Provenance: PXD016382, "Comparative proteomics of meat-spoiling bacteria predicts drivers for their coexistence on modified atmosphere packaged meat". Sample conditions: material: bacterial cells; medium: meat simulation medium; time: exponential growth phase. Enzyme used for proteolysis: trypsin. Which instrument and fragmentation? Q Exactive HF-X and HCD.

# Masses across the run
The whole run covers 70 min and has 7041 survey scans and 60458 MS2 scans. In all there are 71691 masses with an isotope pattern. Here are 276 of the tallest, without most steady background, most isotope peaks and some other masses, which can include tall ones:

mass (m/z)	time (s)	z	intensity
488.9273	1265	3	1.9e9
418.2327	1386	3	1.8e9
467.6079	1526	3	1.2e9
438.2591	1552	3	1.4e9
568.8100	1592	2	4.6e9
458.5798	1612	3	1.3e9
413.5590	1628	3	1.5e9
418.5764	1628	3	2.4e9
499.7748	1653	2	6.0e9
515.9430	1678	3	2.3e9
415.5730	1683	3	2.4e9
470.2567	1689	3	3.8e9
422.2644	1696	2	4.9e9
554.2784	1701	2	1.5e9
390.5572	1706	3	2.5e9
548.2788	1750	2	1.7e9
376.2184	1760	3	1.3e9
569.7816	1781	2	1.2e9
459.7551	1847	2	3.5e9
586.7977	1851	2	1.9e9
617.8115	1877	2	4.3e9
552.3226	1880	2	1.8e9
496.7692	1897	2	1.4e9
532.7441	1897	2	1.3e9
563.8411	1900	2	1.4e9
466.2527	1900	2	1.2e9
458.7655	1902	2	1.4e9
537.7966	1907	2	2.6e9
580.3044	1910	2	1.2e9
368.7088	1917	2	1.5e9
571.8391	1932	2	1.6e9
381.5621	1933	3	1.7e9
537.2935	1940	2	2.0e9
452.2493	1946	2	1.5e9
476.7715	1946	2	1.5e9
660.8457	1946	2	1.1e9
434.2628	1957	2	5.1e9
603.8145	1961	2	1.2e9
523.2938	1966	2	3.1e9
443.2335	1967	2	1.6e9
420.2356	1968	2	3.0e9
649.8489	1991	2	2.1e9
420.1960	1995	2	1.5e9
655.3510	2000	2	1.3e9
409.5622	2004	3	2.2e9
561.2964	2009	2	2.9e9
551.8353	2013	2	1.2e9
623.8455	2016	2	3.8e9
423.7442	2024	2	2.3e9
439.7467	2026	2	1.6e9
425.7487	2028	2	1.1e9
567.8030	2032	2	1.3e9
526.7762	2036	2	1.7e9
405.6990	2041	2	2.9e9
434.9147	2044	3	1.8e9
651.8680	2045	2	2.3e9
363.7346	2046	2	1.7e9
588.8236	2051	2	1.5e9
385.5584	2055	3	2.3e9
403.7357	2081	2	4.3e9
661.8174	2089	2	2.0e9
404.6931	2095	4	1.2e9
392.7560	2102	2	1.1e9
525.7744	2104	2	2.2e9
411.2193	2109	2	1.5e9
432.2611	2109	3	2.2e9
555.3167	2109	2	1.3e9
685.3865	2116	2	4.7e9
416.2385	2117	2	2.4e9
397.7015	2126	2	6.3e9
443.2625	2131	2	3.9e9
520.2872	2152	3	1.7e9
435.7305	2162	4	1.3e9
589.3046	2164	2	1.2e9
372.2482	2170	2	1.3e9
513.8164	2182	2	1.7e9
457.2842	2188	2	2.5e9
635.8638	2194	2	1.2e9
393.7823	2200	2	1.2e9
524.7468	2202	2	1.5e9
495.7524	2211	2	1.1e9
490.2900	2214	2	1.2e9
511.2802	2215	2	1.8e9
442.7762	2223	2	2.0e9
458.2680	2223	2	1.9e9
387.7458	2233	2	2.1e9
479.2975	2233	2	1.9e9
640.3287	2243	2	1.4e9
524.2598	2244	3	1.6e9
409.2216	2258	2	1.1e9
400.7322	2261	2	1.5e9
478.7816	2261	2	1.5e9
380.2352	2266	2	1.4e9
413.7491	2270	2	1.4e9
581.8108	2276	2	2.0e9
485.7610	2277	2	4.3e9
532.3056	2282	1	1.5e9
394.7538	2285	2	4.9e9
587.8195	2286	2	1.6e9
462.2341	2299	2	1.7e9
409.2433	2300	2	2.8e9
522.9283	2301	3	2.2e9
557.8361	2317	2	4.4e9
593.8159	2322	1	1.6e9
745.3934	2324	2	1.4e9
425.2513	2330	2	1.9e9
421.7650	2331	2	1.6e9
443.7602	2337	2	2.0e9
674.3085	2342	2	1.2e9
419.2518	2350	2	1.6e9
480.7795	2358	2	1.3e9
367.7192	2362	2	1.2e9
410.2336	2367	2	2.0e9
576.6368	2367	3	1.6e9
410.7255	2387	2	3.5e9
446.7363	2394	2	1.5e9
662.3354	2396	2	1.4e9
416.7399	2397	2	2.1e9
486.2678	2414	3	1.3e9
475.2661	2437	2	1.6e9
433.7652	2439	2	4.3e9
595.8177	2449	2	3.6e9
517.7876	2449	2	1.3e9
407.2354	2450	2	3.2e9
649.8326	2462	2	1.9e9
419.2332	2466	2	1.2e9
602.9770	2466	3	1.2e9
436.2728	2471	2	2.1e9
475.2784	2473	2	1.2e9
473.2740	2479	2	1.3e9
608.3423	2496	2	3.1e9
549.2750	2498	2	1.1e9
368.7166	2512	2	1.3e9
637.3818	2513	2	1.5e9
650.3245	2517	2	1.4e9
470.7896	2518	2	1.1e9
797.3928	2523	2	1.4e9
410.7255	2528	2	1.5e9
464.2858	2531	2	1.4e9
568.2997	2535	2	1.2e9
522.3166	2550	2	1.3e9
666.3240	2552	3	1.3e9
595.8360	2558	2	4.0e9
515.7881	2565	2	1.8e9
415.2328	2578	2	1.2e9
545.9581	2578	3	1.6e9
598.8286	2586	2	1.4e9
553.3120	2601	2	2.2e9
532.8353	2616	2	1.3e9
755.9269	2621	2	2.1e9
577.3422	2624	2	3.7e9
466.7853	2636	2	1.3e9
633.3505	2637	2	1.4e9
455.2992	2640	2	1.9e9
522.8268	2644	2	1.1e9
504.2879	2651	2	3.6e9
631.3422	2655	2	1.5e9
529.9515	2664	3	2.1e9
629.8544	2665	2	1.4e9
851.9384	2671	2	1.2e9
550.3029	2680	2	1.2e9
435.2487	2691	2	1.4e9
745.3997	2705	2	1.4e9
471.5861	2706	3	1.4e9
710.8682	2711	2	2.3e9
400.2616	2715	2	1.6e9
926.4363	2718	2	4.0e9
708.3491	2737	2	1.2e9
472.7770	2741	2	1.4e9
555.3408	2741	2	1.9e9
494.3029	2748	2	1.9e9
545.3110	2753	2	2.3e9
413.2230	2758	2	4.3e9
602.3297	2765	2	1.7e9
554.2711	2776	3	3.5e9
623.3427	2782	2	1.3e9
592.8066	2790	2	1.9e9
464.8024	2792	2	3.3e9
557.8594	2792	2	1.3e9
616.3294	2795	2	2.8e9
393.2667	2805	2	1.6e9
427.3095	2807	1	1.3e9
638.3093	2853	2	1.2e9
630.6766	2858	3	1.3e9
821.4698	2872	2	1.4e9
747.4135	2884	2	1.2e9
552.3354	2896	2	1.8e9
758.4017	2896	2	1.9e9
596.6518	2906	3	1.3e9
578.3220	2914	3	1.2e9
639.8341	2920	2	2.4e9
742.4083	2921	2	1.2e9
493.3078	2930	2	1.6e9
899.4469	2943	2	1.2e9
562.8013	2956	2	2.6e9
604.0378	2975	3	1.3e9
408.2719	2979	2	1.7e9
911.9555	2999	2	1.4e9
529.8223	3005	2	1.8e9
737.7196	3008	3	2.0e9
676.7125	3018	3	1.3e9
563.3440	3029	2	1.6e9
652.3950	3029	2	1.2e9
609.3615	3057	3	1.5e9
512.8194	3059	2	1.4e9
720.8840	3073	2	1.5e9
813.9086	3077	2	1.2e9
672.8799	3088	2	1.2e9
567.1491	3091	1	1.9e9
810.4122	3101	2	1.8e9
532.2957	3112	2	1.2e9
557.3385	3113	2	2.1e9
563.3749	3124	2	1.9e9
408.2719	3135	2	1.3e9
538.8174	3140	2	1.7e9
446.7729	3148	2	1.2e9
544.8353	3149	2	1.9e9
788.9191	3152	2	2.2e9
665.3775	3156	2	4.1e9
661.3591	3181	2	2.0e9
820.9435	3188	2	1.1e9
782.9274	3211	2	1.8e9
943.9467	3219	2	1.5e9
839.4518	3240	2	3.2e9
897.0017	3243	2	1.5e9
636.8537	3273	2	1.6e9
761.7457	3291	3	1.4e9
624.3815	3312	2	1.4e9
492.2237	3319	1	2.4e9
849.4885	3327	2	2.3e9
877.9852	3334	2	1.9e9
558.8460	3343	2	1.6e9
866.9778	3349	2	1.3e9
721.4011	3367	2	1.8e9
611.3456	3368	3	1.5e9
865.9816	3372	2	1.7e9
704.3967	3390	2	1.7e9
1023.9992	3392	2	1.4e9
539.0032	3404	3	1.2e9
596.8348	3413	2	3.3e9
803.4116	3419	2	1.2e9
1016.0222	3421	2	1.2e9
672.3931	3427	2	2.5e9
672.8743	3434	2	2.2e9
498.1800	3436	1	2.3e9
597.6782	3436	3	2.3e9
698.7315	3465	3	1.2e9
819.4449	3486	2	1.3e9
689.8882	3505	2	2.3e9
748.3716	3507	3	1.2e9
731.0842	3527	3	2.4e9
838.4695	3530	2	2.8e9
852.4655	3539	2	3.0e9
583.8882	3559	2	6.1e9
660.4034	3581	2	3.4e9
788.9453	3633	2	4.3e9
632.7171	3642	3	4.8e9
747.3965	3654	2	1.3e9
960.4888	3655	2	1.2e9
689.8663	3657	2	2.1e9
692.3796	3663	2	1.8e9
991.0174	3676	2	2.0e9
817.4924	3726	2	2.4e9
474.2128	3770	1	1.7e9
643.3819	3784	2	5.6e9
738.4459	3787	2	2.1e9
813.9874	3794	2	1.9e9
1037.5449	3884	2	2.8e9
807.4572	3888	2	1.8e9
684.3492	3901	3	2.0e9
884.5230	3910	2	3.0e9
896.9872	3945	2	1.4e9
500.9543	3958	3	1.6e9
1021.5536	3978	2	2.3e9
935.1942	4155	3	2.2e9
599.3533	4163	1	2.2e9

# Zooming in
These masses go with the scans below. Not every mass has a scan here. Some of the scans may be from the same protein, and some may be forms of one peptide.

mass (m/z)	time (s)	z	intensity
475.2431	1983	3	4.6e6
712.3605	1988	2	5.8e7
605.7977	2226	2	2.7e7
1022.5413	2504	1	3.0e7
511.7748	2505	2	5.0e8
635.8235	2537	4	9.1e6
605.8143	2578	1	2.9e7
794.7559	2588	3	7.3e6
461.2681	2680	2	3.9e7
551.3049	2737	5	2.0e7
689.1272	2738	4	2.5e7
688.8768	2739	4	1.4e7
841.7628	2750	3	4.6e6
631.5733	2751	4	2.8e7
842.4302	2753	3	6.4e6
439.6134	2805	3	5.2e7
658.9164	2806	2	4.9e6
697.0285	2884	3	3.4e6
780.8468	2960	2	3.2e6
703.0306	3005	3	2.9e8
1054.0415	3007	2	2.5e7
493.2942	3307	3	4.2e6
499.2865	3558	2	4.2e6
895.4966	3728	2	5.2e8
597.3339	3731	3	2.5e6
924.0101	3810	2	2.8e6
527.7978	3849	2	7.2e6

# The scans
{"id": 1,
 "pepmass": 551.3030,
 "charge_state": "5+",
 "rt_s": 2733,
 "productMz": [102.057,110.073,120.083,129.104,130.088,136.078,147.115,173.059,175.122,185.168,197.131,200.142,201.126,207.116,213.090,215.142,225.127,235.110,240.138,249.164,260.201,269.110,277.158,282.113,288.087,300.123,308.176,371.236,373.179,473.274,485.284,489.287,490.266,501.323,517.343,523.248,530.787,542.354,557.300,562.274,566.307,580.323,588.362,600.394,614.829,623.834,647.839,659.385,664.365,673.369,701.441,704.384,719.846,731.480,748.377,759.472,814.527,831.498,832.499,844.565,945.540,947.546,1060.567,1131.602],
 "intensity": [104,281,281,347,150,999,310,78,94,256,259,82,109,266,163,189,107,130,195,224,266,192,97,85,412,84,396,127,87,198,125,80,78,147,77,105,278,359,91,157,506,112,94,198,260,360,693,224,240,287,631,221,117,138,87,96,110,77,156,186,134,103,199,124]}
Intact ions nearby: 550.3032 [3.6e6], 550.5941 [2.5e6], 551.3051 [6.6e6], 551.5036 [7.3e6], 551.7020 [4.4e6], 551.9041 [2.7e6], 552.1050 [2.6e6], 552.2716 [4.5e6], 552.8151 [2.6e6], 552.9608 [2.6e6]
Identified fragments: 147.115 (y1); 260.201 (y2); 517.343 (y4); 759.472 (y6); 945.540 (y8); 473.274 (y8^2); 1060.567 (y9); 530.787 (y9^2); 1131.602 (y10); 566.307 (y10^2); 647.839 (y11^2); 704.384 (y12^2); 308.176 (b3); 947.546 (b9); 580.323 (b11^2); 623.834 (b12^2); 673.369 (b13^2); 129.104 (y1-H2O); 130.088 (y1-NH3); 371.236 (y3-H2O); 557.300 (y10-H2O^2); 614.829 (b12-H2O^2); 664.365 (b13-H2O^2); 207.116 (int. YA-CO); 213.090 (int. PD); 235.110 (int. YA); 249.164 (int. IY-CO); 277.158 (int. IY); 282.113 (int. PDS-H2O); 300.123 (int. PDS); 102.057 (imm(E)); 110.073 (imm(H)); 136.078 (imm(Y))
Proposed peptides: {"IGHPIKEATPDSVIYADGEELKEIK": "almost certain"}
Likely also present: DGDITVNIVR (2+), giving 173.059 (b2); 175.122 (y1); 288.087 (b3); 501.323 (y4); 600.394 (y5); 701.441 (y6); 814.527 (y7)

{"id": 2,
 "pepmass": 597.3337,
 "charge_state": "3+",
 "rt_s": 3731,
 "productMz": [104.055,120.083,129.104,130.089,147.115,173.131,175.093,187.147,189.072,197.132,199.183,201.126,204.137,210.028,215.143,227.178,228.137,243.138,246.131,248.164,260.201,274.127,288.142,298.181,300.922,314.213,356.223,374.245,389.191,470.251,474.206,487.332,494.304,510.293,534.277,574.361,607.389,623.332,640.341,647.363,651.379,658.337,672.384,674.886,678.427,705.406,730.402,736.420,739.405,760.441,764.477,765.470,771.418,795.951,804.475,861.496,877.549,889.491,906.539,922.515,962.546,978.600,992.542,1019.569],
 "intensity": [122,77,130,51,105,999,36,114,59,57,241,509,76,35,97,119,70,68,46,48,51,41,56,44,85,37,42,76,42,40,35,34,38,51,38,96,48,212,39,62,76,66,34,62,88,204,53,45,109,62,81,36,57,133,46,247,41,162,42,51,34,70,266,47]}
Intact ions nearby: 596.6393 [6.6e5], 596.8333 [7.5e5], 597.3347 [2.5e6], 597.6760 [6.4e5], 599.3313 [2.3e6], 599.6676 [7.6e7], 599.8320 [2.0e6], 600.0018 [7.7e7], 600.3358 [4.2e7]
Identified fragments: 147.115 (y1); 248.164 (y2); 623.332 (y5); 736.420 (y6); 922.515 (y8); 1019.569 (y9); 510.293 (y9^2); 227.178 (b2); 771.418 (b7); 129.104 (y1-H2O); 130.089 (y1-NH3); 199.183 (a2); 104.055 (imm(M)); 120.083 (imm(F))
Proposed peptides: {"IIC(+57.02)IEAAPSVLPMFTK": "highly likely"}
Likely also present: SIMGVMSLGIGK (2+), giving 201.126 (b2); 204.137 (y2); 374.245 (y4); 389.191 (b4); 487.332 (y5); 574.361 (y6); 705.406 (y7); 804.475 (y8); 861.496 (y9); 992.542 (y10)

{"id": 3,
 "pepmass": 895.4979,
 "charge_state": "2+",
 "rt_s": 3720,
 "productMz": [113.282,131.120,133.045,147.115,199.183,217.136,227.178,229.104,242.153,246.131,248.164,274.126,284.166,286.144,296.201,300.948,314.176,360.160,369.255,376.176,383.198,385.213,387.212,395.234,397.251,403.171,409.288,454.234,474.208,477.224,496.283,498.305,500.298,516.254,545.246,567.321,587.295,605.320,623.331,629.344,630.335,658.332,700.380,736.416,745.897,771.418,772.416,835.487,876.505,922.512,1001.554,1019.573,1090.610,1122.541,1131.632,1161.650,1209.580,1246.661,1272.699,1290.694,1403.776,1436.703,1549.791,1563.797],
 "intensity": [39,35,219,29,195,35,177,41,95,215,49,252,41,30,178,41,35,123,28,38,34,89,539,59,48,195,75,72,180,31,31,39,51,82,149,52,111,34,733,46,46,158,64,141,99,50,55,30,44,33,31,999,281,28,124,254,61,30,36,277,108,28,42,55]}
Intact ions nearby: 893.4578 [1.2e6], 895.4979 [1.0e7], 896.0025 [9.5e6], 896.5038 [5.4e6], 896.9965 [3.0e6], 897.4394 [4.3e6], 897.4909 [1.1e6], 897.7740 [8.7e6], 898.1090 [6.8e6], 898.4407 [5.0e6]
Same neutral mass as scan 2, in a different charge state and at about the same time. Shared peaks include scan 2's b2, b7, y1, y2, y5, y6, y8 and y9.
Identified fragments: 147.115 (y1); 248.164 (y2); 395.234 (y3); 623.331 (y5); 736.416 (y6); 835.487 (y7); 922.512 (y8); 1019.573 (y9); 1090.610 (y10); 1161.650 (y11); 1290.694 (y12); 1403.776 (y13); 227.178 (b2); 387.212 (b3); 500.298 (b4); 629.344 (b5); 700.380 (b6); 771.418 (b7); 605.320 (y5-H2O); 1001.554 (y9-H2O); 199.183 (a2); 229.104 (int. PM); 246.131 (int. IC(+57.02)-CO); 274.126 (int. IC(+57.02)); 284.166 (int. PSV); 314.176 (int. IEA); 376.176 (int. PMF); 385.213 (int. IEAA); 397.251 (int. PSVL); 403.171 (int. C(+57.02)IE); 474.208 (int. C(+57.02)IEA); 477.224 (int. PMFT); 516.254 (int. IC(+57.02)IE); 133.045 (imm(C(cam)))
Proposed peptides: {"IIC(+57.02)IEAAPSVLPMFTK": "almost certain"}

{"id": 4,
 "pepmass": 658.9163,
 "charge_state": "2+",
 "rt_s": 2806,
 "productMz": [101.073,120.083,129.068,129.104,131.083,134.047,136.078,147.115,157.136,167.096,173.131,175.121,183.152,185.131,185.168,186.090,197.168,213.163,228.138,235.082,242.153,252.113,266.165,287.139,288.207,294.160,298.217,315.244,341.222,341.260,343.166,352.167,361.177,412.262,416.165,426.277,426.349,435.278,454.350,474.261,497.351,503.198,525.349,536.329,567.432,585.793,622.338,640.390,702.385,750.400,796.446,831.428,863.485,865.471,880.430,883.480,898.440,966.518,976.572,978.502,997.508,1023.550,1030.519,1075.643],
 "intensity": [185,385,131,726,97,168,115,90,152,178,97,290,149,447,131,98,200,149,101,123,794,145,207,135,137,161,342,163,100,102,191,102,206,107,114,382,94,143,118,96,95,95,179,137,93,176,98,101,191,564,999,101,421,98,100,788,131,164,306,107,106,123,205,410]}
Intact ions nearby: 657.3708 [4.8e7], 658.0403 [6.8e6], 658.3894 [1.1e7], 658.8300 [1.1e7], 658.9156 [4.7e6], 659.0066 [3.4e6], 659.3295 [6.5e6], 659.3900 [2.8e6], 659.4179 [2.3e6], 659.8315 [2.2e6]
Identified fragments: 175.121 (y1); 288.207 (y2); 622.338 (y6); 750.400 (y8); 863.485 (y9); 976.572 (y10); 1075.643 (y11); 341.260 (b3); 454.350 (b4); 567.432 (b5); 426.349 (a4); 136.078 (imm(Y))
Proposed peptides: {"KIVILGAGYGGLR": "almost certain"}
Likely also present: GAGTM(+15.99)SPYTFLR (2+), giving 129.068 (b2); 186.090 (b3); 287.139 (b4); 435.278 (y3); 536.329 (y4); 796.446 (y6); 883.480 (y7); 1030.519 (y8)

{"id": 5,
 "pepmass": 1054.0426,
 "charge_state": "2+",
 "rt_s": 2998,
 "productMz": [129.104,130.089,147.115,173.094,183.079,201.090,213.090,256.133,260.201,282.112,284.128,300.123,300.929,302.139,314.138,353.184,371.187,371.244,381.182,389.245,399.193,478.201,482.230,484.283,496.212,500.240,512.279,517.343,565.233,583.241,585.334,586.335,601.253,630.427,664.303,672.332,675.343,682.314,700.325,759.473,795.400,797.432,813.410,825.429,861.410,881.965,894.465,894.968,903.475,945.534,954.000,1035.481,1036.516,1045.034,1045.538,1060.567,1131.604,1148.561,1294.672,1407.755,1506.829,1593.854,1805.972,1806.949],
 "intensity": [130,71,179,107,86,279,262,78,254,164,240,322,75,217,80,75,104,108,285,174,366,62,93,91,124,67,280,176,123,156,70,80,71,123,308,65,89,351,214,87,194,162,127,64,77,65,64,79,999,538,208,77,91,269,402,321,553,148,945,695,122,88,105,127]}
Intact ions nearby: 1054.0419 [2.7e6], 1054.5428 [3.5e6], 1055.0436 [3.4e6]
Compared with scan 1, the neutral mass is about 645.41 Da lighter. Recurring here: that scan's y1, y2, y4, y6, y8, y9 and y10. Moved by the same mass: scan 1's b9 to 302.139 (b3 here).
Identified fragments: 147.115 (y1); 260.201 (y2); 389.245 (y3); 517.343 (y4); 630.427 (y5); 759.473 (y6); 945.534 (y8); 1060.567 (y9); 1131.604 (y10); 1294.672 (y11); 1407.755 (y12); 1506.829 (y13); 1593.854 (y14); 797.432 (y14^2); 903.475 (y16^2); 954.000 (y17^2); 201.090 (b2); 302.139 (b3); 399.193 (b4); 601.253 (b6); 700.325 (b7); 813.410 (b8); 129.104 (y1-H2O); 130.089 (y1-NH3); 894.465 (y16-H2O^2); 894.968 (y16-NH3^2); 183.079 (b2-H2O); 284.128 (b3-H2O); 381.182 (b4-H2O); 496.212 (b5-H2O); 583.241 (b6-H2O); 682.314 (b7-H2O); 795.400 (b8-H2O); 173.094 (a2); 672.332 (a7); 1045.034 (prec-H2O^2); 213.090 (int. PD); 282.112 (int. PDS-H2O); 300.123 (int. PDS); 314.138 (int. TPD); 512.279 (int. PDSVI); 675.343 (int. PDSVIY); 1045.538 (prec-H2O^2 iso1)
Proposed peptides: {"EATPDSVIYADGEELKEIK": "almost certain"}

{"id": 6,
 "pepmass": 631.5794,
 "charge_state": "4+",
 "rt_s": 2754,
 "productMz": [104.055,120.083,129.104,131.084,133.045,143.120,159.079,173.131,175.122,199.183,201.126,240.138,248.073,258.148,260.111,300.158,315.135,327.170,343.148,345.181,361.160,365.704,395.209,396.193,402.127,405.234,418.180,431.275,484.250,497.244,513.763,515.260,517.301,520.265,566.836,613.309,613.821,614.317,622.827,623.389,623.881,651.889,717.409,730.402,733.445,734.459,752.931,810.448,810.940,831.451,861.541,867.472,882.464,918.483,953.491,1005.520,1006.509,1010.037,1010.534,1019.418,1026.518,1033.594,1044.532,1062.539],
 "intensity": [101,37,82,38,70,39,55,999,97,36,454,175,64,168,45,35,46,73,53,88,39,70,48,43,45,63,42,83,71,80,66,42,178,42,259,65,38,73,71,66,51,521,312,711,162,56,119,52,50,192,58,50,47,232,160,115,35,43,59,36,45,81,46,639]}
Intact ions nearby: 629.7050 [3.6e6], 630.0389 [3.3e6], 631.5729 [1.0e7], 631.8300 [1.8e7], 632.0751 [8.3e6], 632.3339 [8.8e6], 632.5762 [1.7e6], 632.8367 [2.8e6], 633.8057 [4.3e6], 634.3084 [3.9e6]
Identified fragments: 175.122 (y1); 395.209 (y3); 733.445 (y6); 861.541 (y7); 431.275 (y7^2); 1033.594 (y9); 517.301 (y9^2); 566.836 (y10^2); 651.889 (y12^2); 717.409 (y13^2); 752.931 (y14^2); 810.448 (y15^2); 867.472 (y16^2); 953.491 (y18^2); 1010.037 (y19^2); 159.079 (b2); 258.148 (b3); 418.180 (b4); 1019.418 (b10); 240.138 (b3-H2O); 131.084 (a2); 260.111 (int. AMG); 343.148 (int. TVC(+57.02)-H2O); 361.160 (int. TVC(+57.02)); 104.055 (imm(M)); 133.045 (imm(C(cam))); 1010.534 (y19^2 iso1)
Proposed peptides: {"GTVC(+57.02)SLGDNDAMGLVGDKPLKGYR": "highly likely"}

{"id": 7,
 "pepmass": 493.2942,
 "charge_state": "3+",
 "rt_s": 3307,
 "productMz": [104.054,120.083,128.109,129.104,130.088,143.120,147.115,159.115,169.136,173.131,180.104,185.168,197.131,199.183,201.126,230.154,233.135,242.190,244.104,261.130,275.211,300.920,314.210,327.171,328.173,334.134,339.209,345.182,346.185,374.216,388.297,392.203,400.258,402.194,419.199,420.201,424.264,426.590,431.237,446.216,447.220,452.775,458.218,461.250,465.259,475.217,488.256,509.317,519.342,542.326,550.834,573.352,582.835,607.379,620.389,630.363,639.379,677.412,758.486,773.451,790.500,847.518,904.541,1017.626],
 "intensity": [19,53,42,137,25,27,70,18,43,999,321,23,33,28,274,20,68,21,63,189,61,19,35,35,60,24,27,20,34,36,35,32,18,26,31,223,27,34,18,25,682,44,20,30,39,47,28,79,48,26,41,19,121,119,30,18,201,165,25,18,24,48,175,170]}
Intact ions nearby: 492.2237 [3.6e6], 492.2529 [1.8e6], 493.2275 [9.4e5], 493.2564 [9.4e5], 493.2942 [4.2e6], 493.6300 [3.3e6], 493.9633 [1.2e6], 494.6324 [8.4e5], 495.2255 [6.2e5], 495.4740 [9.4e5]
Identified fragments: 147.115 (y1); 275.211 (y2); 388.297 (y3); 519.342 (y4); 620.389 (y5); 677.412 (y6); 339.209 (y6^2); 790.500 (y7); 847.518 (y8); 424.264 (y8^2); 904.541 (y9); 452.775 (y9^2); 1017.626 (y10); 509.317 (y10^2); 582.835 (y11^2); 639.379 (y12^2); 426.590 (y12^3); 201.126 (b2); 314.210 (b3); 461.250 (b4); 129.104 (y1-H2O); 130.088 (y1-NH3); 550.834 (y11-CH4SO^2); 607.379 (y12-CH4SO^2); 173.131 (a2); 233.135 (int. LM(+15.99)-CO); 242.190 (int. LK); 261.130 (int. LM(+15.99)); 328.173 (int. TML-H2O); 346.185 (int. TML); 374.216 (int. ILM(+15.99)); 431.237 (int. LM(+15.99)LG); 104.054 (imm(M))
Proposed peptides: {"SILM(+15.99)LGGIGTMLKK": "almost certain"}

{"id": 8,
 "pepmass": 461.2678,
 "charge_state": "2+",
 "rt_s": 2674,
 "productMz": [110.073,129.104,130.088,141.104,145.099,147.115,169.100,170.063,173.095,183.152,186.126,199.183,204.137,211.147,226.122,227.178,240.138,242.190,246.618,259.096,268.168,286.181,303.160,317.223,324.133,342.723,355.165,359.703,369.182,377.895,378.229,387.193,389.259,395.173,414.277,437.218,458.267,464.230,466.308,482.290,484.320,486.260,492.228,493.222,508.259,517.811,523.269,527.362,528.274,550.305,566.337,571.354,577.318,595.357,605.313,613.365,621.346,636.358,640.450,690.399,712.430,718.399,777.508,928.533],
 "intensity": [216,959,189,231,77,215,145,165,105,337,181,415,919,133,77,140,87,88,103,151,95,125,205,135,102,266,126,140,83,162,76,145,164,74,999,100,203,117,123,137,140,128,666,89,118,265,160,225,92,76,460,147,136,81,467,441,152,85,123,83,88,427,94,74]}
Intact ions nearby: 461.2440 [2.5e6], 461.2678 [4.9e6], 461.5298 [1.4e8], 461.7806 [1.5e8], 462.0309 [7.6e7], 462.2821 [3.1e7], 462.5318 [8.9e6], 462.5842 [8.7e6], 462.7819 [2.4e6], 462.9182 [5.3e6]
Identified fragments: -
Proposed peptides: unidentified

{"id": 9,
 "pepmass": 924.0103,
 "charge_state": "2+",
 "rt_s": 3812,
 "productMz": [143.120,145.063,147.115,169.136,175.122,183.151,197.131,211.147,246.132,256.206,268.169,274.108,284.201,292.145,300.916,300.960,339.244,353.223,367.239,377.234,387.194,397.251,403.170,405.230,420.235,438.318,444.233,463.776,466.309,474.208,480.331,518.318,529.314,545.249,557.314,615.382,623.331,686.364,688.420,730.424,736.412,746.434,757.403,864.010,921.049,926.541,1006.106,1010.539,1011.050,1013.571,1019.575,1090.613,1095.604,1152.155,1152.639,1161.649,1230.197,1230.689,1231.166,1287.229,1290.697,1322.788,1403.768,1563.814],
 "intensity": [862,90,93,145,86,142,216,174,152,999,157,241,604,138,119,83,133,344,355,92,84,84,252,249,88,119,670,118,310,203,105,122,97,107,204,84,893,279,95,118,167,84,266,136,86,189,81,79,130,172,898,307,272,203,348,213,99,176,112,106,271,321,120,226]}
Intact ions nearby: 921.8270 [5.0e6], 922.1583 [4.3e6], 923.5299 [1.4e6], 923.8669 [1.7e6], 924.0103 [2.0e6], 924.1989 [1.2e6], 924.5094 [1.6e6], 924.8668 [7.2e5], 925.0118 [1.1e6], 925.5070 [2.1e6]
Relative to scan 3, the neutral mass is about 57.02 Da heavier. Recurring here: that scan's y1, y5, y6, y9, y10, y11, y12 and y13. Moved by the same mass: that scan's b2 to 284.201, b3 to 444.233, b4 to 557.314, b5 to 686.364, b6 to 757.403.
Identified fragments: 147.115 (y1); 623.331 (y5); 736.412 (y6); 1019.575 (y9); 1090.613 (y10); 1161.649 (y11); 1290.697 (y12); 1403.768 (y13); 1563.814 (y14); 284.201 (b2); 444.233 (b3); 557.314 (b4); 686.364 (b5); 757.403 (b6); 143.120 (a1); 256.206 (a2); 183.151 (int. LP-CO); 211.147 (int. LP); 397.251 (int. PSVL); 403.170 (int. C(+57.02)IE); 474.208 (int. C(+57.02)IEA)
Proposed peptides: {"(+57.02)-IIC(+57.02)IEAAPSVLPMFTK": "more likely than not"}

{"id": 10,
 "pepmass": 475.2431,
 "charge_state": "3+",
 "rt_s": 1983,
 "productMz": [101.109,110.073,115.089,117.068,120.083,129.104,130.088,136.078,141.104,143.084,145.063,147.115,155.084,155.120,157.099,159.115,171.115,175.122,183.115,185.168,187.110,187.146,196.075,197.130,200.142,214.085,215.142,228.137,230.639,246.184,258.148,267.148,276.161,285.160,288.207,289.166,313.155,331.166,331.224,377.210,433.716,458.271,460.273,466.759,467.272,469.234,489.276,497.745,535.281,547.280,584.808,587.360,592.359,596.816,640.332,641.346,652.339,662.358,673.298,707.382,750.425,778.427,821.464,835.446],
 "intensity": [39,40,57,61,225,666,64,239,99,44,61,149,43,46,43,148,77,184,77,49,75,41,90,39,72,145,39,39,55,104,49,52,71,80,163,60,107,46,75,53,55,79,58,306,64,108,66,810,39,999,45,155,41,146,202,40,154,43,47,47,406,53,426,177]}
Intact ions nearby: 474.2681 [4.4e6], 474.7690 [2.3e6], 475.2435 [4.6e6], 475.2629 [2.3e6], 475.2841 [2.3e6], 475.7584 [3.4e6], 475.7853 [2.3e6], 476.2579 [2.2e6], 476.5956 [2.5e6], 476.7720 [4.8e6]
Identified fragments: 175.122 (y1); 331.224 (y2); 460.273 (y3); 230.639 (y3^2); 433.716 (y7^2); 469.234 (y8^2); 497.745 (y9^2); 547.280 (y10^2); 596.816 (y11^2); 640.332 (y12^2); 145.063 (b2); 331.166 (b4); 214.085 (b3-H2O); 313.155 (b4-H2O); 117.068 (a2); 228.137 (int. VGA); 120.083 (imm(F))
Proposed peptides: {"GSSVVGASGFDERR": "almost certain"}
Likely also present: KAYLGEIR (2+), giving 200.142 (b2); 288.207 (y2); 587.360 (y5); 662.358 (b6); 750.425 (y6); 821.464 (y7)

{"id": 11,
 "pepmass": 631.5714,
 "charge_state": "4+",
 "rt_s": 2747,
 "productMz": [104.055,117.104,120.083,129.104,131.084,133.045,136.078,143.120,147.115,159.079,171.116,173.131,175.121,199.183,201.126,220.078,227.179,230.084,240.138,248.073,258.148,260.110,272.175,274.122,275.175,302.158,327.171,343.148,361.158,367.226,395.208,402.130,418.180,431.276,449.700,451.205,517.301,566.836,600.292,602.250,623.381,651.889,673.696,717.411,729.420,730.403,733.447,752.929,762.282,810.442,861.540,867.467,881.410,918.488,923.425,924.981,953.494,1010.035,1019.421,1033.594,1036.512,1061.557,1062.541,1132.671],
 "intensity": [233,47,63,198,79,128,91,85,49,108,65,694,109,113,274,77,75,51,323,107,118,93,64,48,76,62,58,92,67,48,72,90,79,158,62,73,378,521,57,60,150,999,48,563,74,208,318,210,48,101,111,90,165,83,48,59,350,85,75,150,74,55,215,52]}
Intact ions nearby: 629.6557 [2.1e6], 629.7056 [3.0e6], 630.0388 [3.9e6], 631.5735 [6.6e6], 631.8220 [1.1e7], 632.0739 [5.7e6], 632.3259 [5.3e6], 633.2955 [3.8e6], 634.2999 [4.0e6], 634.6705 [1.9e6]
Same precursor as scan 6 and at about the same time. Recurring here: scan 6's y10^2, y12^2, y13^2, y14^2, y15^2, y16^2, y18^2 and y19^2.
Identified fragments: 175.121 (y1); 395.208 (y3); 733.447 (y6); 367.226 (y6^2); 861.540 (y7); 431.276 (y7^2); 1033.594 (y9); 517.301 (y9^2); 1132.671 (y10); 566.836 (y10^2); 623.381 (y11^2); 651.889 (y12^2); 717.411 (y13^2); 752.929 (y14^2); 810.442 (y15^2); 867.467 (y16^2); 924.981 (y17^2); 953.494 (y18^2); 1010.035 (y19^2); 673.696 (y19^3); 159.079 (b2); 258.148 (b3); 418.180 (b4); 1019.421 (b10); 240.138 (b3-H2O); 600.292 (b6-H2O); 131.084 (a2); 143.120 (int. LG-CO); 171.116 (int. LG); 173.131 (int. TV-CO); 201.126 (int. TV); 220.078 (int. C(+57.02)S-CO); 248.073 (int. C(+57.02)S); 260.110 (int. VC(+57.02)); 302.158 (int. MGL); 343.148 (int. TVC(+57.02)-H2O); 361.158 (int. TVC(+57.02)); 402.130 (int. GDND); 104.055 (imm(M)); 133.045 (imm(C(cam))); 136.078 (imm(Y))
Proposed peptides: {"GTVC(+57.02)SLGDNDAMGLVGDKPLKGYR": "almost certain"}

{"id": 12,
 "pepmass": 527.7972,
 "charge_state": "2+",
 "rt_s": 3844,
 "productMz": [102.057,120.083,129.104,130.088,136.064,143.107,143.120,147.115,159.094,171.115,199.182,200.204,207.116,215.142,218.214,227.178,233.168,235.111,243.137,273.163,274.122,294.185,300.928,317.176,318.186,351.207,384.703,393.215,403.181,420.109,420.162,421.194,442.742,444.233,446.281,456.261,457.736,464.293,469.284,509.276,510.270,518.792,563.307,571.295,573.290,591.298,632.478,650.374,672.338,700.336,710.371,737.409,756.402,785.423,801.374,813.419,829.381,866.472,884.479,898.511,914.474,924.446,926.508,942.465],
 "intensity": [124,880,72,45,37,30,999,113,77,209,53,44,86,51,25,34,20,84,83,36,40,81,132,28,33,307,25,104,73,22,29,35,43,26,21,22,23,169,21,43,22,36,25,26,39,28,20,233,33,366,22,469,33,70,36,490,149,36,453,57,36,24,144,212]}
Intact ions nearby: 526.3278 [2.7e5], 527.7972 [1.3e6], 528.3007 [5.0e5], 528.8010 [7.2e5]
Identified fragments: 147.115 (y1); 294.185 (y2); 351.207 (y3); 464.293 (y4); 650.374 (y5); 737.409 (y6); 884.479 (y7); 442.742 (y7^2); 171.115 (b2); 318.186 (b3); 591.298 (b5); 129.104 (y1-H2O); 130.088 (y1-NH3); 446.281 (y4-H2O); 317.176 (y5-NH3^2); 866.472 (y7-H2O); 573.290 (b5-H2O); 143.120 (a2); 563.307 (a5); 518.792 (prec-H2O^2); 207.116 (int. FS-CO); 235.111 (int. FS); 274.122 (int. SW); 403.181 (int. FSW-H2O); 421.194 (int. FSW); 444.233 (int. SWIG); 120.083 (imm(F)); 159.094 (imm(W))
Proposed peptides: {"GLFSWIGFK": "almost certain"}

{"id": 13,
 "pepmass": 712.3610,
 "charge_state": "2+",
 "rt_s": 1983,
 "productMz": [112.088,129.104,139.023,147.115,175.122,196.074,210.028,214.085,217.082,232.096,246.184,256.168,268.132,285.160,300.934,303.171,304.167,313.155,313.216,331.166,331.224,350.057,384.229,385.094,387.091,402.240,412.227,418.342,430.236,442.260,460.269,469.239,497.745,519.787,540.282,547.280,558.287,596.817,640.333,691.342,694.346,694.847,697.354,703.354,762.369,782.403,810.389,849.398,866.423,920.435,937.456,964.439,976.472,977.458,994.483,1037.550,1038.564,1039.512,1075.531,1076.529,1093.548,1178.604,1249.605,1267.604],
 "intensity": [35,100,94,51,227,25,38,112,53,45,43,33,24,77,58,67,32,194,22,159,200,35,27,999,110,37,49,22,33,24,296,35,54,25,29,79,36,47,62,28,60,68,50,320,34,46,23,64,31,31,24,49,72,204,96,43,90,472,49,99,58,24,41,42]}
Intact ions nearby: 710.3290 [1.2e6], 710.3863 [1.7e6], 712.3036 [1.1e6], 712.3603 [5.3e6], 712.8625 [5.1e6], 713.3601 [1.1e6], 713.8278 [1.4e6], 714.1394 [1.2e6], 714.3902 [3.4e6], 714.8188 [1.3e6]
The same neutral mass as scan 10, in a different charge state and at about the same time. Shared peaks include scan 10's b4, y1, y2, y3, y9^2, y10^2, y11^2 and y12^2.
Identified fragments: 175.122 (y1); 331.224 (y2); 460.269 (y3); 866.423 (y7); 937.456 (y8); 994.483 (y9); 497.745 (y9^2); 1093.548 (y10); 547.280 (y10^2); 596.817 (y11^2); 640.333 (y12^2); 232.096 (b3); 331.166 (b4); 430.236 (b5); 558.287 (b7); 964.439 (b11); 1249.605 (b13); 313.216 (y2-H2O); 442.260 (y3-H2O); 762.369 (y6-NH3); 849.398 (y7-NH3); 920.435 (y8-NH3); 976.472 (y9-H2O); 977.458 (y9-NH3); 1075.531 (y10-H2O); 1076.529 (y10-NH3); 214.085 (b3-H2O); 313.155 (b4-H2O); 412.227 (b5-H2O); 469.239 (b6-H2O); 540.282 (b7-H2O); 303.171 (a4); 402.240 (a5); 703.354 (prec-H2O^2); 256.168 (int. VVG); 112.088 (imm(R-NH3))
Proposed peptides: {"GSSVVGASGFDERR": "almost certain"}

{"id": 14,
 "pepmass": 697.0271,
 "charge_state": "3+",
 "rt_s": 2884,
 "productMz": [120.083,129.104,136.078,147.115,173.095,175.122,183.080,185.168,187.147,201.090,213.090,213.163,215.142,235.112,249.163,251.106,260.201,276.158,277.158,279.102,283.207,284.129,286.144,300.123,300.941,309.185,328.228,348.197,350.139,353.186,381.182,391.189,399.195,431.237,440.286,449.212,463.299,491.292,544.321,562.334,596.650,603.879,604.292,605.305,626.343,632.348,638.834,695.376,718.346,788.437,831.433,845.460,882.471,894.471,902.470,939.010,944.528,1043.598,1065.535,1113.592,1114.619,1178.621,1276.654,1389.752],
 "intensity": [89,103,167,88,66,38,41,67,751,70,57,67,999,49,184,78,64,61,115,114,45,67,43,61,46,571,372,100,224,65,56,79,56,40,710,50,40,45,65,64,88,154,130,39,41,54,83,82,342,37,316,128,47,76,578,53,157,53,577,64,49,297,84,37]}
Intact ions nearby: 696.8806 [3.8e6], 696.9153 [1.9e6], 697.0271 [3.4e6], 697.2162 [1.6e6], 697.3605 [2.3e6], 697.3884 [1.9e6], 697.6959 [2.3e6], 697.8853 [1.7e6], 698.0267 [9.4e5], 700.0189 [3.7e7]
Identified fragments: 147.115 (y1); 260.201 (y2); 1113.592 (y10); 1276.654 (y11); 638.834 (y11^2); 1389.752 (y12); 695.376 (y12^2); 894.471 (y16^2); 596.650 (y16^3); 201.090 (b2); 399.195 (b4); 129.104 (y1-H2O); 183.080 (b2-H2O); 284.129 (b3-H2O); 381.182 (b4-H2O); 173.095 (a2); 136.078 (imm(Y))
Proposed peptides: {"EATPDSVIYAD(-18.01)GEELKEIK": "less likely", "EATPDSVIYADGE(-18.01)ELKEIK": "less likely", "EATPDSVIYADGEE(-18.01)LKEIK": "less likely", "EATPDSVIYADGEELKE(-18.01)IK": "less likely"}
These differ only in where the modification sits.

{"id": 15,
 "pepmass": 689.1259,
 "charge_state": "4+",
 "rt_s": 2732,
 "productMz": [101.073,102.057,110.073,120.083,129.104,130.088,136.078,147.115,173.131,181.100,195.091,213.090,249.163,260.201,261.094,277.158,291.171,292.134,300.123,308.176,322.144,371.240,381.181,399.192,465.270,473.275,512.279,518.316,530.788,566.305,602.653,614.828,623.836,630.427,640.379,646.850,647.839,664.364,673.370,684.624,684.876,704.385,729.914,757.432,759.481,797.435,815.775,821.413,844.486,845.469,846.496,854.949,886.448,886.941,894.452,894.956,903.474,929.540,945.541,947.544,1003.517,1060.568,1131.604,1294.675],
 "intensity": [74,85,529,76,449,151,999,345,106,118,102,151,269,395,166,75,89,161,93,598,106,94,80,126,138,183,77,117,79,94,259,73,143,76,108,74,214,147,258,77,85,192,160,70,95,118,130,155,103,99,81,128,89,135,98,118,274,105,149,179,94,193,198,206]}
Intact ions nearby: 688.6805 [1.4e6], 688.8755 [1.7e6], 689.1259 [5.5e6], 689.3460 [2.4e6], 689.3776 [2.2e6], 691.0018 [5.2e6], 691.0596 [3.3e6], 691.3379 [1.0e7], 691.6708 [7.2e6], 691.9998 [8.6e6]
Identified fragments: 147.115 (y1); 260.201 (y2); 630.427 (y5); 945.541 (y8); 473.275 (y8^2); 1060.568 (y9); 530.788 (y9^2); 1131.604 (y10); 566.305 (y10^2); 1294.675 (y11); 647.839 (y11^2); 704.385 (y12^2); 797.435 (y14^2); 854.949 (y15^2); 903.474 (y16^2); 602.653 (y16^3); 815.775 (y22^3); 308.176 (b3); 518.316 (b5); 846.496 (b8); 947.544 (b9); 623.836 (b12^2); 673.370 (b13^2); 729.914 (b14^2); 129.104 (y1-H2O); 130.088 (y1-NH3); 894.956 (y16-NH3^2); 929.540 (b9-H2O); 465.270 (b9-H2O^2); 614.828 (b12-H2O^2); 664.364 (b13-H2O^2); 684.624 (prec-NH3^4); 195.091 (int. GH); 213.090 (int. PD); 249.163 (int. IY-CO); 277.158 (int. IY); 300.123 (int. PDS); 399.192 (int. EATP); 512.279 (int. PDSVI); 640.379 (int. PIKEAT); 102.057 (imm(E)); 110.073 (imm(H)); 136.078 (imm(Y)); 684.876 (prec-NH3^4 iso1)
Proposed peptides: {"IGHPIKEATPDSVIYADGEELKEIK at M+1": "almost certain"}

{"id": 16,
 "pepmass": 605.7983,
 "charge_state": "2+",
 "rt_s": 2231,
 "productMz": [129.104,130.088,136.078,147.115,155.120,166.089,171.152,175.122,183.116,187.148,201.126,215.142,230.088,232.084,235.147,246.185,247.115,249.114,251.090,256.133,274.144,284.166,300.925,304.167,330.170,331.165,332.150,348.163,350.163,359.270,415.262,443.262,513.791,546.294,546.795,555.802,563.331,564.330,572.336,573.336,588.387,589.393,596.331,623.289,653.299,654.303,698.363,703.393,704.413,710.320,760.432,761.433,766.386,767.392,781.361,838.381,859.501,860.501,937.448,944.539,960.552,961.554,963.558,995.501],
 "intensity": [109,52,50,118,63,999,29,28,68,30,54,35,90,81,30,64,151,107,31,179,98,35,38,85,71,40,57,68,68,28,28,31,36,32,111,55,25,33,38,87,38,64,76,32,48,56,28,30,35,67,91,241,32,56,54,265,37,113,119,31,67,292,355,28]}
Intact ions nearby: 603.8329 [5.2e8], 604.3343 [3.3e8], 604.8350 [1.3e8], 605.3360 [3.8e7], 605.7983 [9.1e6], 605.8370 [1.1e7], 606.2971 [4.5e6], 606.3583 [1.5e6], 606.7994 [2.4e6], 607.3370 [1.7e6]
Identified fragments: 175.122 (y1); 304.167 (y2); 623.289 (y5); 710.320 (y6); 781.361 (y7); 838.381 (y8); 937.448 (y9); 274.144 (b3); 256.133 (b3-H2O)
Proposed peptides: {"SSVVGASGFDER": "almost certain"}

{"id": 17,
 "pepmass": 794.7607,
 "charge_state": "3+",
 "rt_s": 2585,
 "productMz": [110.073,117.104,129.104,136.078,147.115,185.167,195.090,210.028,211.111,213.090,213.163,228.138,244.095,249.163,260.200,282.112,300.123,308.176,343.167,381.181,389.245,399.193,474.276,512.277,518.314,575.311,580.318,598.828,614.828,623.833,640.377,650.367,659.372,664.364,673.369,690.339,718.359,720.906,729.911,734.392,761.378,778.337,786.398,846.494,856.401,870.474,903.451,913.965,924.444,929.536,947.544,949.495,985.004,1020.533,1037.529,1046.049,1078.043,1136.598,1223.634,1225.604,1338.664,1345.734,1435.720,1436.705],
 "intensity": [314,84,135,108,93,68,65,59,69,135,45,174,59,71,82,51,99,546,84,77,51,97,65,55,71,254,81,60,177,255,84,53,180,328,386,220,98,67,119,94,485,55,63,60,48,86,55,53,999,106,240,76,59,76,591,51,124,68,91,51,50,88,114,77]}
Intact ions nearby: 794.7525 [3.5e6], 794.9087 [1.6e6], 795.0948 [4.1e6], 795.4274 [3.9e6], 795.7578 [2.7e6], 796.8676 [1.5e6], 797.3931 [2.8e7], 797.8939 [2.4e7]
Against scan 1, this peptide measures about 370.22 Da lighter. Shared peaks include that scan's b3, b9, b11^2, b12^2, b13^2, y1 and y2. Shifted by that mass: scan 1's y6 to 389.245 (y3 here), y8 to 575.311 (y5 here), y9 to 690.339 (y6 here), y10 to 761.378 (y7 here).
Identified fragments: 147.115 (y1); 260.200 (y2); 389.245 (y3); 575.311 (y5); 690.339 (y6); 761.378 (y7); 924.444 (y8); 1037.529 (y9); 1136.598 (y10); 1223.634 (y11); 1338.664 (y12); 1435.720 (y13); 718.359 (y13^2); 308.176 (b3); 518.314 (b5); 846.494 (b8); 947.544 (b9); 474.276 (b9^2); 580.318 (b11^2); 623.833 (b12^2); 1345.734 (b13); 673.369 (b13^2); 729.911 (b14^2); 129.104 (y1-H2O); 929.536 (b9-H2O); 614.828 (b12-H2O^2); 664.364 (b13-H2O^2); 720.906 (b14-H2O^2); 185.167 (int. VI-CO); 195.090 (int. GH); 213.090 (int. PD); 213.163 (int. VI); 244.095 (int. ADG); 282.112 (int. PDS-H2O); 300.123 (int. PDS); 399.193 (int. EATP); 512.277 (int. PDSVI); 640.377 (int. PIKEAT); 110.073 (imm(H)); 136.078 (imm(Y))
Proposed peptides: {"IGHPIKEATPDSVIYADGEELK": "highly likely"}

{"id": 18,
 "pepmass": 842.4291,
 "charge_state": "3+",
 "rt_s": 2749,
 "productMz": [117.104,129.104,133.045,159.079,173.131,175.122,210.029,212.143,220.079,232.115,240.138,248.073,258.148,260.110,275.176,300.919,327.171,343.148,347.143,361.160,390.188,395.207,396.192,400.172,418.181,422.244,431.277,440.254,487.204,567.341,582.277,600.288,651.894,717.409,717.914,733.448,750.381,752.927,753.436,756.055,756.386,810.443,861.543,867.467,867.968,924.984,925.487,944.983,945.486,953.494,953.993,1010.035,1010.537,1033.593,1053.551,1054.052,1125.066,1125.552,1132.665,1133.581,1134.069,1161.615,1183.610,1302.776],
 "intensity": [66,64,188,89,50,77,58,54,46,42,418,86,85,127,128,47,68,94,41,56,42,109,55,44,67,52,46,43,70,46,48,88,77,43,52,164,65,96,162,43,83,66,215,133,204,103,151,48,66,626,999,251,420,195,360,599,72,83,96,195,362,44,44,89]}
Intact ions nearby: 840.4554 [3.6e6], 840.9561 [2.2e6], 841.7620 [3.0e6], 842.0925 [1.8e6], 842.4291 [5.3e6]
Identified fragments: 175.122 (y1); 395.207 (y3); 733.448 (y6); 861.543 (y7); 431.277 (y7^2); 1033.593 (y9); 1132.665 (y10); 1302.776 (y12); 651.894 (y12^2); 717.409 (y13^2); 752.927 (y14^2); 810.443 (y15^2); 867.467 (y16^2); 924.984 (y17^2); 953.494 (y18^2); 1010.035 (y19^2); 1053.551 (y20^2); 159.079 (b2); 258.148 (b3); 418.181 (b4); 944.983 (y18-NH3^2); 1125.066 (y21-NH3^2); 240.138 (b3-H2O); 400.172 (b4-H2O); 487.204 (b5-H2O); 600.288 (b6-H2O); 390.188 (a4); 220.079 (int. C(+57.02)S-CO); 232.115 (int. VC(+57.02)-CO); 248.073 (int. C(+57.02)S); 260.110 (int. VC(+57.02)); 343.148 (int. TVC(+57.02)-H2O); 347.143 (int. VC(+57.02)S); 361.160 (int. TVC(+57.02)); 133.045 (imm(C(cam))); 717.914 (y13^2 iso1); 867.968 (y16^2 iso1); 925.487 (y17^2 iso1); 945.486 (y18-NH3^2 iso1); 953.993 (y18^2 iso1); 1010.537 (y19^2 iso1); 1054.052 (y20^2 iso1)
Proposed peptides: {"GTVC(+57.02)SLGDNDAMGLVGDKPLKGYR at M+2": "almost certain"}

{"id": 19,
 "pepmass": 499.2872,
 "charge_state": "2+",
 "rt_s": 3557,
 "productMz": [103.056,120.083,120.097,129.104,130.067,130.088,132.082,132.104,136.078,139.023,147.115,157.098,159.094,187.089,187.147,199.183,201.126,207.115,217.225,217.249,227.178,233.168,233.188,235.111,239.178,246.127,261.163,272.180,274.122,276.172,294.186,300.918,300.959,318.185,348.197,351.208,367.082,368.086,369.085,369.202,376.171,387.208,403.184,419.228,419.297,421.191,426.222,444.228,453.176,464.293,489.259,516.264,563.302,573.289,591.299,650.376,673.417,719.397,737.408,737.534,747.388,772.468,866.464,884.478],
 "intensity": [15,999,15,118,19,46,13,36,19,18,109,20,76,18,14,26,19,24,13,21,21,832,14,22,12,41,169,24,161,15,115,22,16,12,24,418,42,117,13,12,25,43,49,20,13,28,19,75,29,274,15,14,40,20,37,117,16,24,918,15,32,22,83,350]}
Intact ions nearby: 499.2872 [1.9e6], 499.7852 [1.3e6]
Relative to scan 12, the neutral mass is about 57.02 Da lighter. The peaks in common include scan 12's y1, y2, y3, y4, y5, y6 and y7. Moved by the same mass: scan 12's b3 to 261.163 (b2 here).
Identified fragments: 147.115 (y1); 294.186 (y2); 351.208 (y3); 464.293 (y4); 650.376 (y5); 737.408 (y6); 884.478 (y7); 261.163 (b2); 348.197 (b3); 129.104 (y1-H2O); 130.088 (y1-NH3); 276.172 (y2-H2O); 719.397 (y6-H2O); 866.464 (y7-H2O); 516.264 (b4-H2O); 233.168 (a2); 207.115 (int. FS-CO); 235.111 (int. FS); 246.127 (int. SW-CO); 274.122 (int. SW); 318.185 (int. IGF); 387.208 (int. SWI); 403.184 (int. FSW-H2O); 421.191 (int. FSW); 444.228 (int. SWIG); 120.083 (imm(F)); 159.094 (imm(W))
Proposed peptides: {"LFSWIGFK": "almost certain"}

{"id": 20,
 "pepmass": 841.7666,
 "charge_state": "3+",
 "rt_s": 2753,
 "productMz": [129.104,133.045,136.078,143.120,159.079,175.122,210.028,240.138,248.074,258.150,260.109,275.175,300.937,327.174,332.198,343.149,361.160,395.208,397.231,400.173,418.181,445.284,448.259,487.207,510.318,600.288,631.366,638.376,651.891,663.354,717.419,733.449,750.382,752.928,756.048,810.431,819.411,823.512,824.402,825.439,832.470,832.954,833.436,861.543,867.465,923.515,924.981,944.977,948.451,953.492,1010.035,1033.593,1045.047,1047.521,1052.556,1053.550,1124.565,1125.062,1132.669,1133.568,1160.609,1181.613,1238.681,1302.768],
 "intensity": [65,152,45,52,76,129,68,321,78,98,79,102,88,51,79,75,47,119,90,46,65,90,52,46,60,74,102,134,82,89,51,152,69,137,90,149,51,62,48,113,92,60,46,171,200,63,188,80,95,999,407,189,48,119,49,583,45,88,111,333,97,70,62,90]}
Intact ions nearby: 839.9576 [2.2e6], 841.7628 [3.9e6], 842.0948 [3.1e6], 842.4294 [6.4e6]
The same neutral mass as scan 6, at another charge and at about the same time. Recurring here: scan 6's y7, y9, y12^2, y13^2, y14^2, y16^2, y18^2 and y19^2.
Identified fragments: 175.122 (y1); 395.208 (y3); 733.449 (y6); 861.543 (y7); 1033.593 (y9); 1132.669 (y10); 1302.768 (y12); 651.891 (y12^2); 717.419 (y13^2); 752.928 (y14^2); 867.465 (y16^2); 924.981 (y17^2); 953.492 (y18^2); 1010.035 (y19^2); 1053.550 (y20^2); 1133.568 (y21^2); 756.048 (y21^3); 159.079 (b2); 258.150 (b3); 418.181 (b4); 944.977 (y18-NH3^2); 1045.047 (y20-NH3^2); 1124.565 (y21-H2O^2); 1125.062 (y21-NH3^2); 240.138 (b3-H2O); 400.173 (b4-H2O); 487.207 (b5-H2O); 600.288 (b6-H2O); 248.074 (int. C(+57.02)S); 260.109 (int. VC(+57.02)); 343.149 (int. TVC(+57.02)-H2O); 361.160 (int. TVC(+57.02)); 133.045 (imm(C(cam))); 136.078 (imm(Y))
Proposed peptides: {"GTVC(+57.02)SLGDNDAMGLVGDKPLKGYR": "highly likely"}

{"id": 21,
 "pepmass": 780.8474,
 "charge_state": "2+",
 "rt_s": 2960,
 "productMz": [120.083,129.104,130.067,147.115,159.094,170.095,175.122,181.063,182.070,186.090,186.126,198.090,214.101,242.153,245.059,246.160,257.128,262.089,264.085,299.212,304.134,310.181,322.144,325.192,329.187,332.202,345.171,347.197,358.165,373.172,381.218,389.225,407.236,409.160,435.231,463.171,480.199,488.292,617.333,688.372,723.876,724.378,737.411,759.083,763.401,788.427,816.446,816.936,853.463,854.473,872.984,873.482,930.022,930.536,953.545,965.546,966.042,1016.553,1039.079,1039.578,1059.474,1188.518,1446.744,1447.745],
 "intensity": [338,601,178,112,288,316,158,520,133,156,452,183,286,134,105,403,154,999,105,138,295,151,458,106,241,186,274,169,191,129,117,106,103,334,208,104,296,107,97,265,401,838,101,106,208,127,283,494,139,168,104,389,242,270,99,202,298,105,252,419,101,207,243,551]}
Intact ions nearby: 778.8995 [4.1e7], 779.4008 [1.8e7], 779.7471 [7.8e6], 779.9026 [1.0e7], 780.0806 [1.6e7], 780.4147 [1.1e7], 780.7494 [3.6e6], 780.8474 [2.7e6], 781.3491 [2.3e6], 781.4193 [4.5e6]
Identified fragments: 147.115 (y1); 381.218 (y3); 1059.474 (y9); 1188.518 (y10); 373.172 (b2); 129.104 (y1-H2O); 345.171 (a2); 159.094 (imm(W))
Proposed peptides: {"WWEEGYDDVYAK": "highly likely"}

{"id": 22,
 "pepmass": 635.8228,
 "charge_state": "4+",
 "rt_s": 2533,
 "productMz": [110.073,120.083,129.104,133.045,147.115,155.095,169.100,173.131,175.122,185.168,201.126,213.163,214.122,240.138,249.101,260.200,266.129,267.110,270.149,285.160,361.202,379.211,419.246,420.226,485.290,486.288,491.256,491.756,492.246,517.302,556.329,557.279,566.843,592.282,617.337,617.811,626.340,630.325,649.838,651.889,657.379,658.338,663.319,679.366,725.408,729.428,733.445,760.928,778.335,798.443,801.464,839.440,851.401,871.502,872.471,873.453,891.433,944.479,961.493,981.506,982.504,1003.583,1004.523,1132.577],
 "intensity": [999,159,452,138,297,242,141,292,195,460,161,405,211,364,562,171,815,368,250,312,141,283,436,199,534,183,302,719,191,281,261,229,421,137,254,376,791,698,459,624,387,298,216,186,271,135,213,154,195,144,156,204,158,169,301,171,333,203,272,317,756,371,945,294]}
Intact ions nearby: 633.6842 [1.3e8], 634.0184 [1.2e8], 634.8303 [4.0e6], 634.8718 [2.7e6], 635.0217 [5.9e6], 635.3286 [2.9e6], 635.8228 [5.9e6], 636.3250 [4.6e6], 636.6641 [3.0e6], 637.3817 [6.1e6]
Identified fragments: 175.122 (y1); 733.445 (y6); 517.302 (y9^2); 566.843 (y10^2); 651.889 (y12^2); 725.408 (y13^2); 760.928 (y14^2); 961.493 (y18^2); 240.138 (b3-H2O); 133.045 (imm(C(cam)))
Proposed peptides: {"GTVC(+57.02)SLGDNDAM(+15.99)GLVGDKPLKGYR at M+1": "highly likely"}

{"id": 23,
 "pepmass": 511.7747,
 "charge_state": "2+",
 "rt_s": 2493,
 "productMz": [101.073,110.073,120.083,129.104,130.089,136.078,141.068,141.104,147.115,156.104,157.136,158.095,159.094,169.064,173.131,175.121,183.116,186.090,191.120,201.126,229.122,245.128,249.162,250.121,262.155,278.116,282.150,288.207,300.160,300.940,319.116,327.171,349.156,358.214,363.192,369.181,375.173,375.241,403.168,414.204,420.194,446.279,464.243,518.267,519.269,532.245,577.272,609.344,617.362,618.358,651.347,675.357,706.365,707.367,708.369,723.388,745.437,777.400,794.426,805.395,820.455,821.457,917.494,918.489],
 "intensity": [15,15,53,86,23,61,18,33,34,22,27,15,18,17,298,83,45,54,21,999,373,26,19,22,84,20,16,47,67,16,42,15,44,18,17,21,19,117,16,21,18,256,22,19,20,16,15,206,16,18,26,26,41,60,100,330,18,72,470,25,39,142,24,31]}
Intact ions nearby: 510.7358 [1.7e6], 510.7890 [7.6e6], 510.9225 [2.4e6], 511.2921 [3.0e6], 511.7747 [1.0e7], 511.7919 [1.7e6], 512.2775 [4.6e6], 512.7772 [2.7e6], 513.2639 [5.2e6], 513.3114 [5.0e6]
Identified fragments: 175.121 (y1); 262.155 (y2); 375.241 (y3); 446.279 (y4); 609.344 (y5); 723.388 (y6); 794.426 (y7); 229.122 (b2); 300.160 (b3); 414.204 (b4); 577.272 (b5); 158.095 (y1-NH3); 245.128 (y2-NH3); 358.214 (y3-NH3); 706.365 (y6-NH3); 777.400 (y7-NH3); 282.150 (b3-H2O); 201.126 (a2); 186.090 (int. AN); 250.121 (int. NY-CO); 278.116 (int. NY); 349.156 (int. ANY); 420.194 (int. ANYA); 136.078 (imm(Y))
Proposed peptides: {"DLANYAISR": "almost certain"}
Likely also present: SILGSVTSEK (2+), giving 147.115 (y1); 363.192 (y3); 464.243 (y4); 707.367 (y7); 820.455 (y8)

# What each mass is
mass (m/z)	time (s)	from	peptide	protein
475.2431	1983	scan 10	GSSVVGASGFDERR	Putative NAD-disulfide oxidoreductase (A0A2X0S4Y5)
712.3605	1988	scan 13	GSSVVGASGFDERR	Putative NAD-disulfide oxidoreductase (A0A2X0S4Y5)
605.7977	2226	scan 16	SSVVGASGFDER	Putative NAD-disulfide oxidoreductase (A0A2X0S4Y5)
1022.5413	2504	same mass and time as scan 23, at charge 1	DLANYAISR	Putative NAD-disulfide oxidoreductase (A0A2X0S4Y5)
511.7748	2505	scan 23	DLANYAISR	Putative NAD-disulfide oxidoreductase (A0A2X0S4Y5)
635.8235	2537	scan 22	GTVC(+57.02)SLGDNDAM(+15.99)GLVGDKPLKGYR at M+1	Putative NAD-disulfide oxidoreductase (A0A2X0S4Y5)
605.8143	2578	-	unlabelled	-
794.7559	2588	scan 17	IGHPIKEATPDSVIYADGEELK	Putative NAD-disulfide oxidoreductase (A0A2X0S4Y5)
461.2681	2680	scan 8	unlabelled	-
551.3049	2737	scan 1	IGHPIKEATPDSVIYADGEELKEIK	Putative NAD-disulfide oxidoreductase (A0A2X0S4Y5)
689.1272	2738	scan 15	IGHPIKEATPDSVIYADGEELKEIK at M+1	Putative NAD-disulfide oxidoreductase (A0A2X0S4Y5)
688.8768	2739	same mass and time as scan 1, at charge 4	IGHPIKEATPDSVIYADGEELKEIK	Putative NAD-disulfide oxidoreductase (A0A2X0S4Y5)
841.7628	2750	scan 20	GTVC(+57.02)SLGDNDAMGLVGDKPLKGYR	Putative NAD-disulfide oxidoreductase (A0A2X0S4Y5)
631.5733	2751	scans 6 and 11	GTVC(+57.02)SLGDNDAMGLVGDKPLKGYR	Putative NAD-disulfide oxidoreductase (A0A2X0S4Y5)
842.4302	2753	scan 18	GTVC(+57.02)SLGDNDAMGLVGDKPLKGYR at M+2	Putative NAD-disulfide oxidoreductase (A0A2X0S4Y5)
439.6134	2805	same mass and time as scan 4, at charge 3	KIVILGAGYGGLR	Putative NAD-disulfide oxidoreductase (A0A2X0S4Y5)
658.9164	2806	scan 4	KIVILGAGYGGLR	Putative NAD-disulfide oxidoreductase (A0A2X0S4Y5)
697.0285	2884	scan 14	EATPDSVIYAD(-18.01)GEELKEIK (only a guess)	Putative NAD-disulfide oxidoreductase (A0A2X0S4Y5), if the peptide is right
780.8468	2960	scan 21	WWEEGYDDVYAK	Glycosyltransferase (A0A1D2KT39)
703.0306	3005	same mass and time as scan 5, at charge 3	EATPDSVIYADGEELKEIK	Putative NAD-disulfide oxidoreductase (A0A2X0S4Y5)
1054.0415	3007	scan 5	EATPDSVIYADGEELKEIK	Putative NAD-disulfide oxidoreductase (A0A2X0S4Y5)
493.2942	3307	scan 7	SILM(+15.99)LGGIGTMLKK	Putative NAD-disulfide oxidoreductase (A0A2X0S4Y5)
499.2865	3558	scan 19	LFSWIGFK	Glycosyltransferase (A0A1D2KT39)
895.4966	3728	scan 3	IIC(+57.02)IEAAPSVLPMFTK	Putative NAD-disulfide oxidoreductase (A0A2X0S4Y5)
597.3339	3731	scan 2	IIC(+57.02)IEAAPSVLPMFTK	Putative NAD-disulfide oxidoreductase (A0A2X0S4Y5)
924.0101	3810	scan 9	(+57.02)-IIC(+57.02)IEAAPSVLPMFTK (uncertain)	Putative NAD-disulfide oxidoreductase (A0A2X0S4Y5), if the peptide is right
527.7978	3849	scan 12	GLFSWIGFK	Glycosyltransferase (A0A1D2KT39)

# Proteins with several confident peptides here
- Scans 1, 2, 3, 4, 5, 6, 7, 10, 11, 13, 15, 16, 17, 18, 20, 22 and 23: 10 peptides of Putative NAD-disulfide oxidoreductase (BTBSAS_220014, A0A2X0S4Y5). These scans cover residues 5-17, 191-215, 225-249, 261-274, 345-368 and 380-393 of its 400 residues. Scans 9 and 14 may belong here too.
- Scans 12, 19 and 21: 3 peptides of Glycosyltransferase (BTBSAS_20197, A0A1D2KT39). These scans cover residues 110-121 and 181-189 of its 321 residues.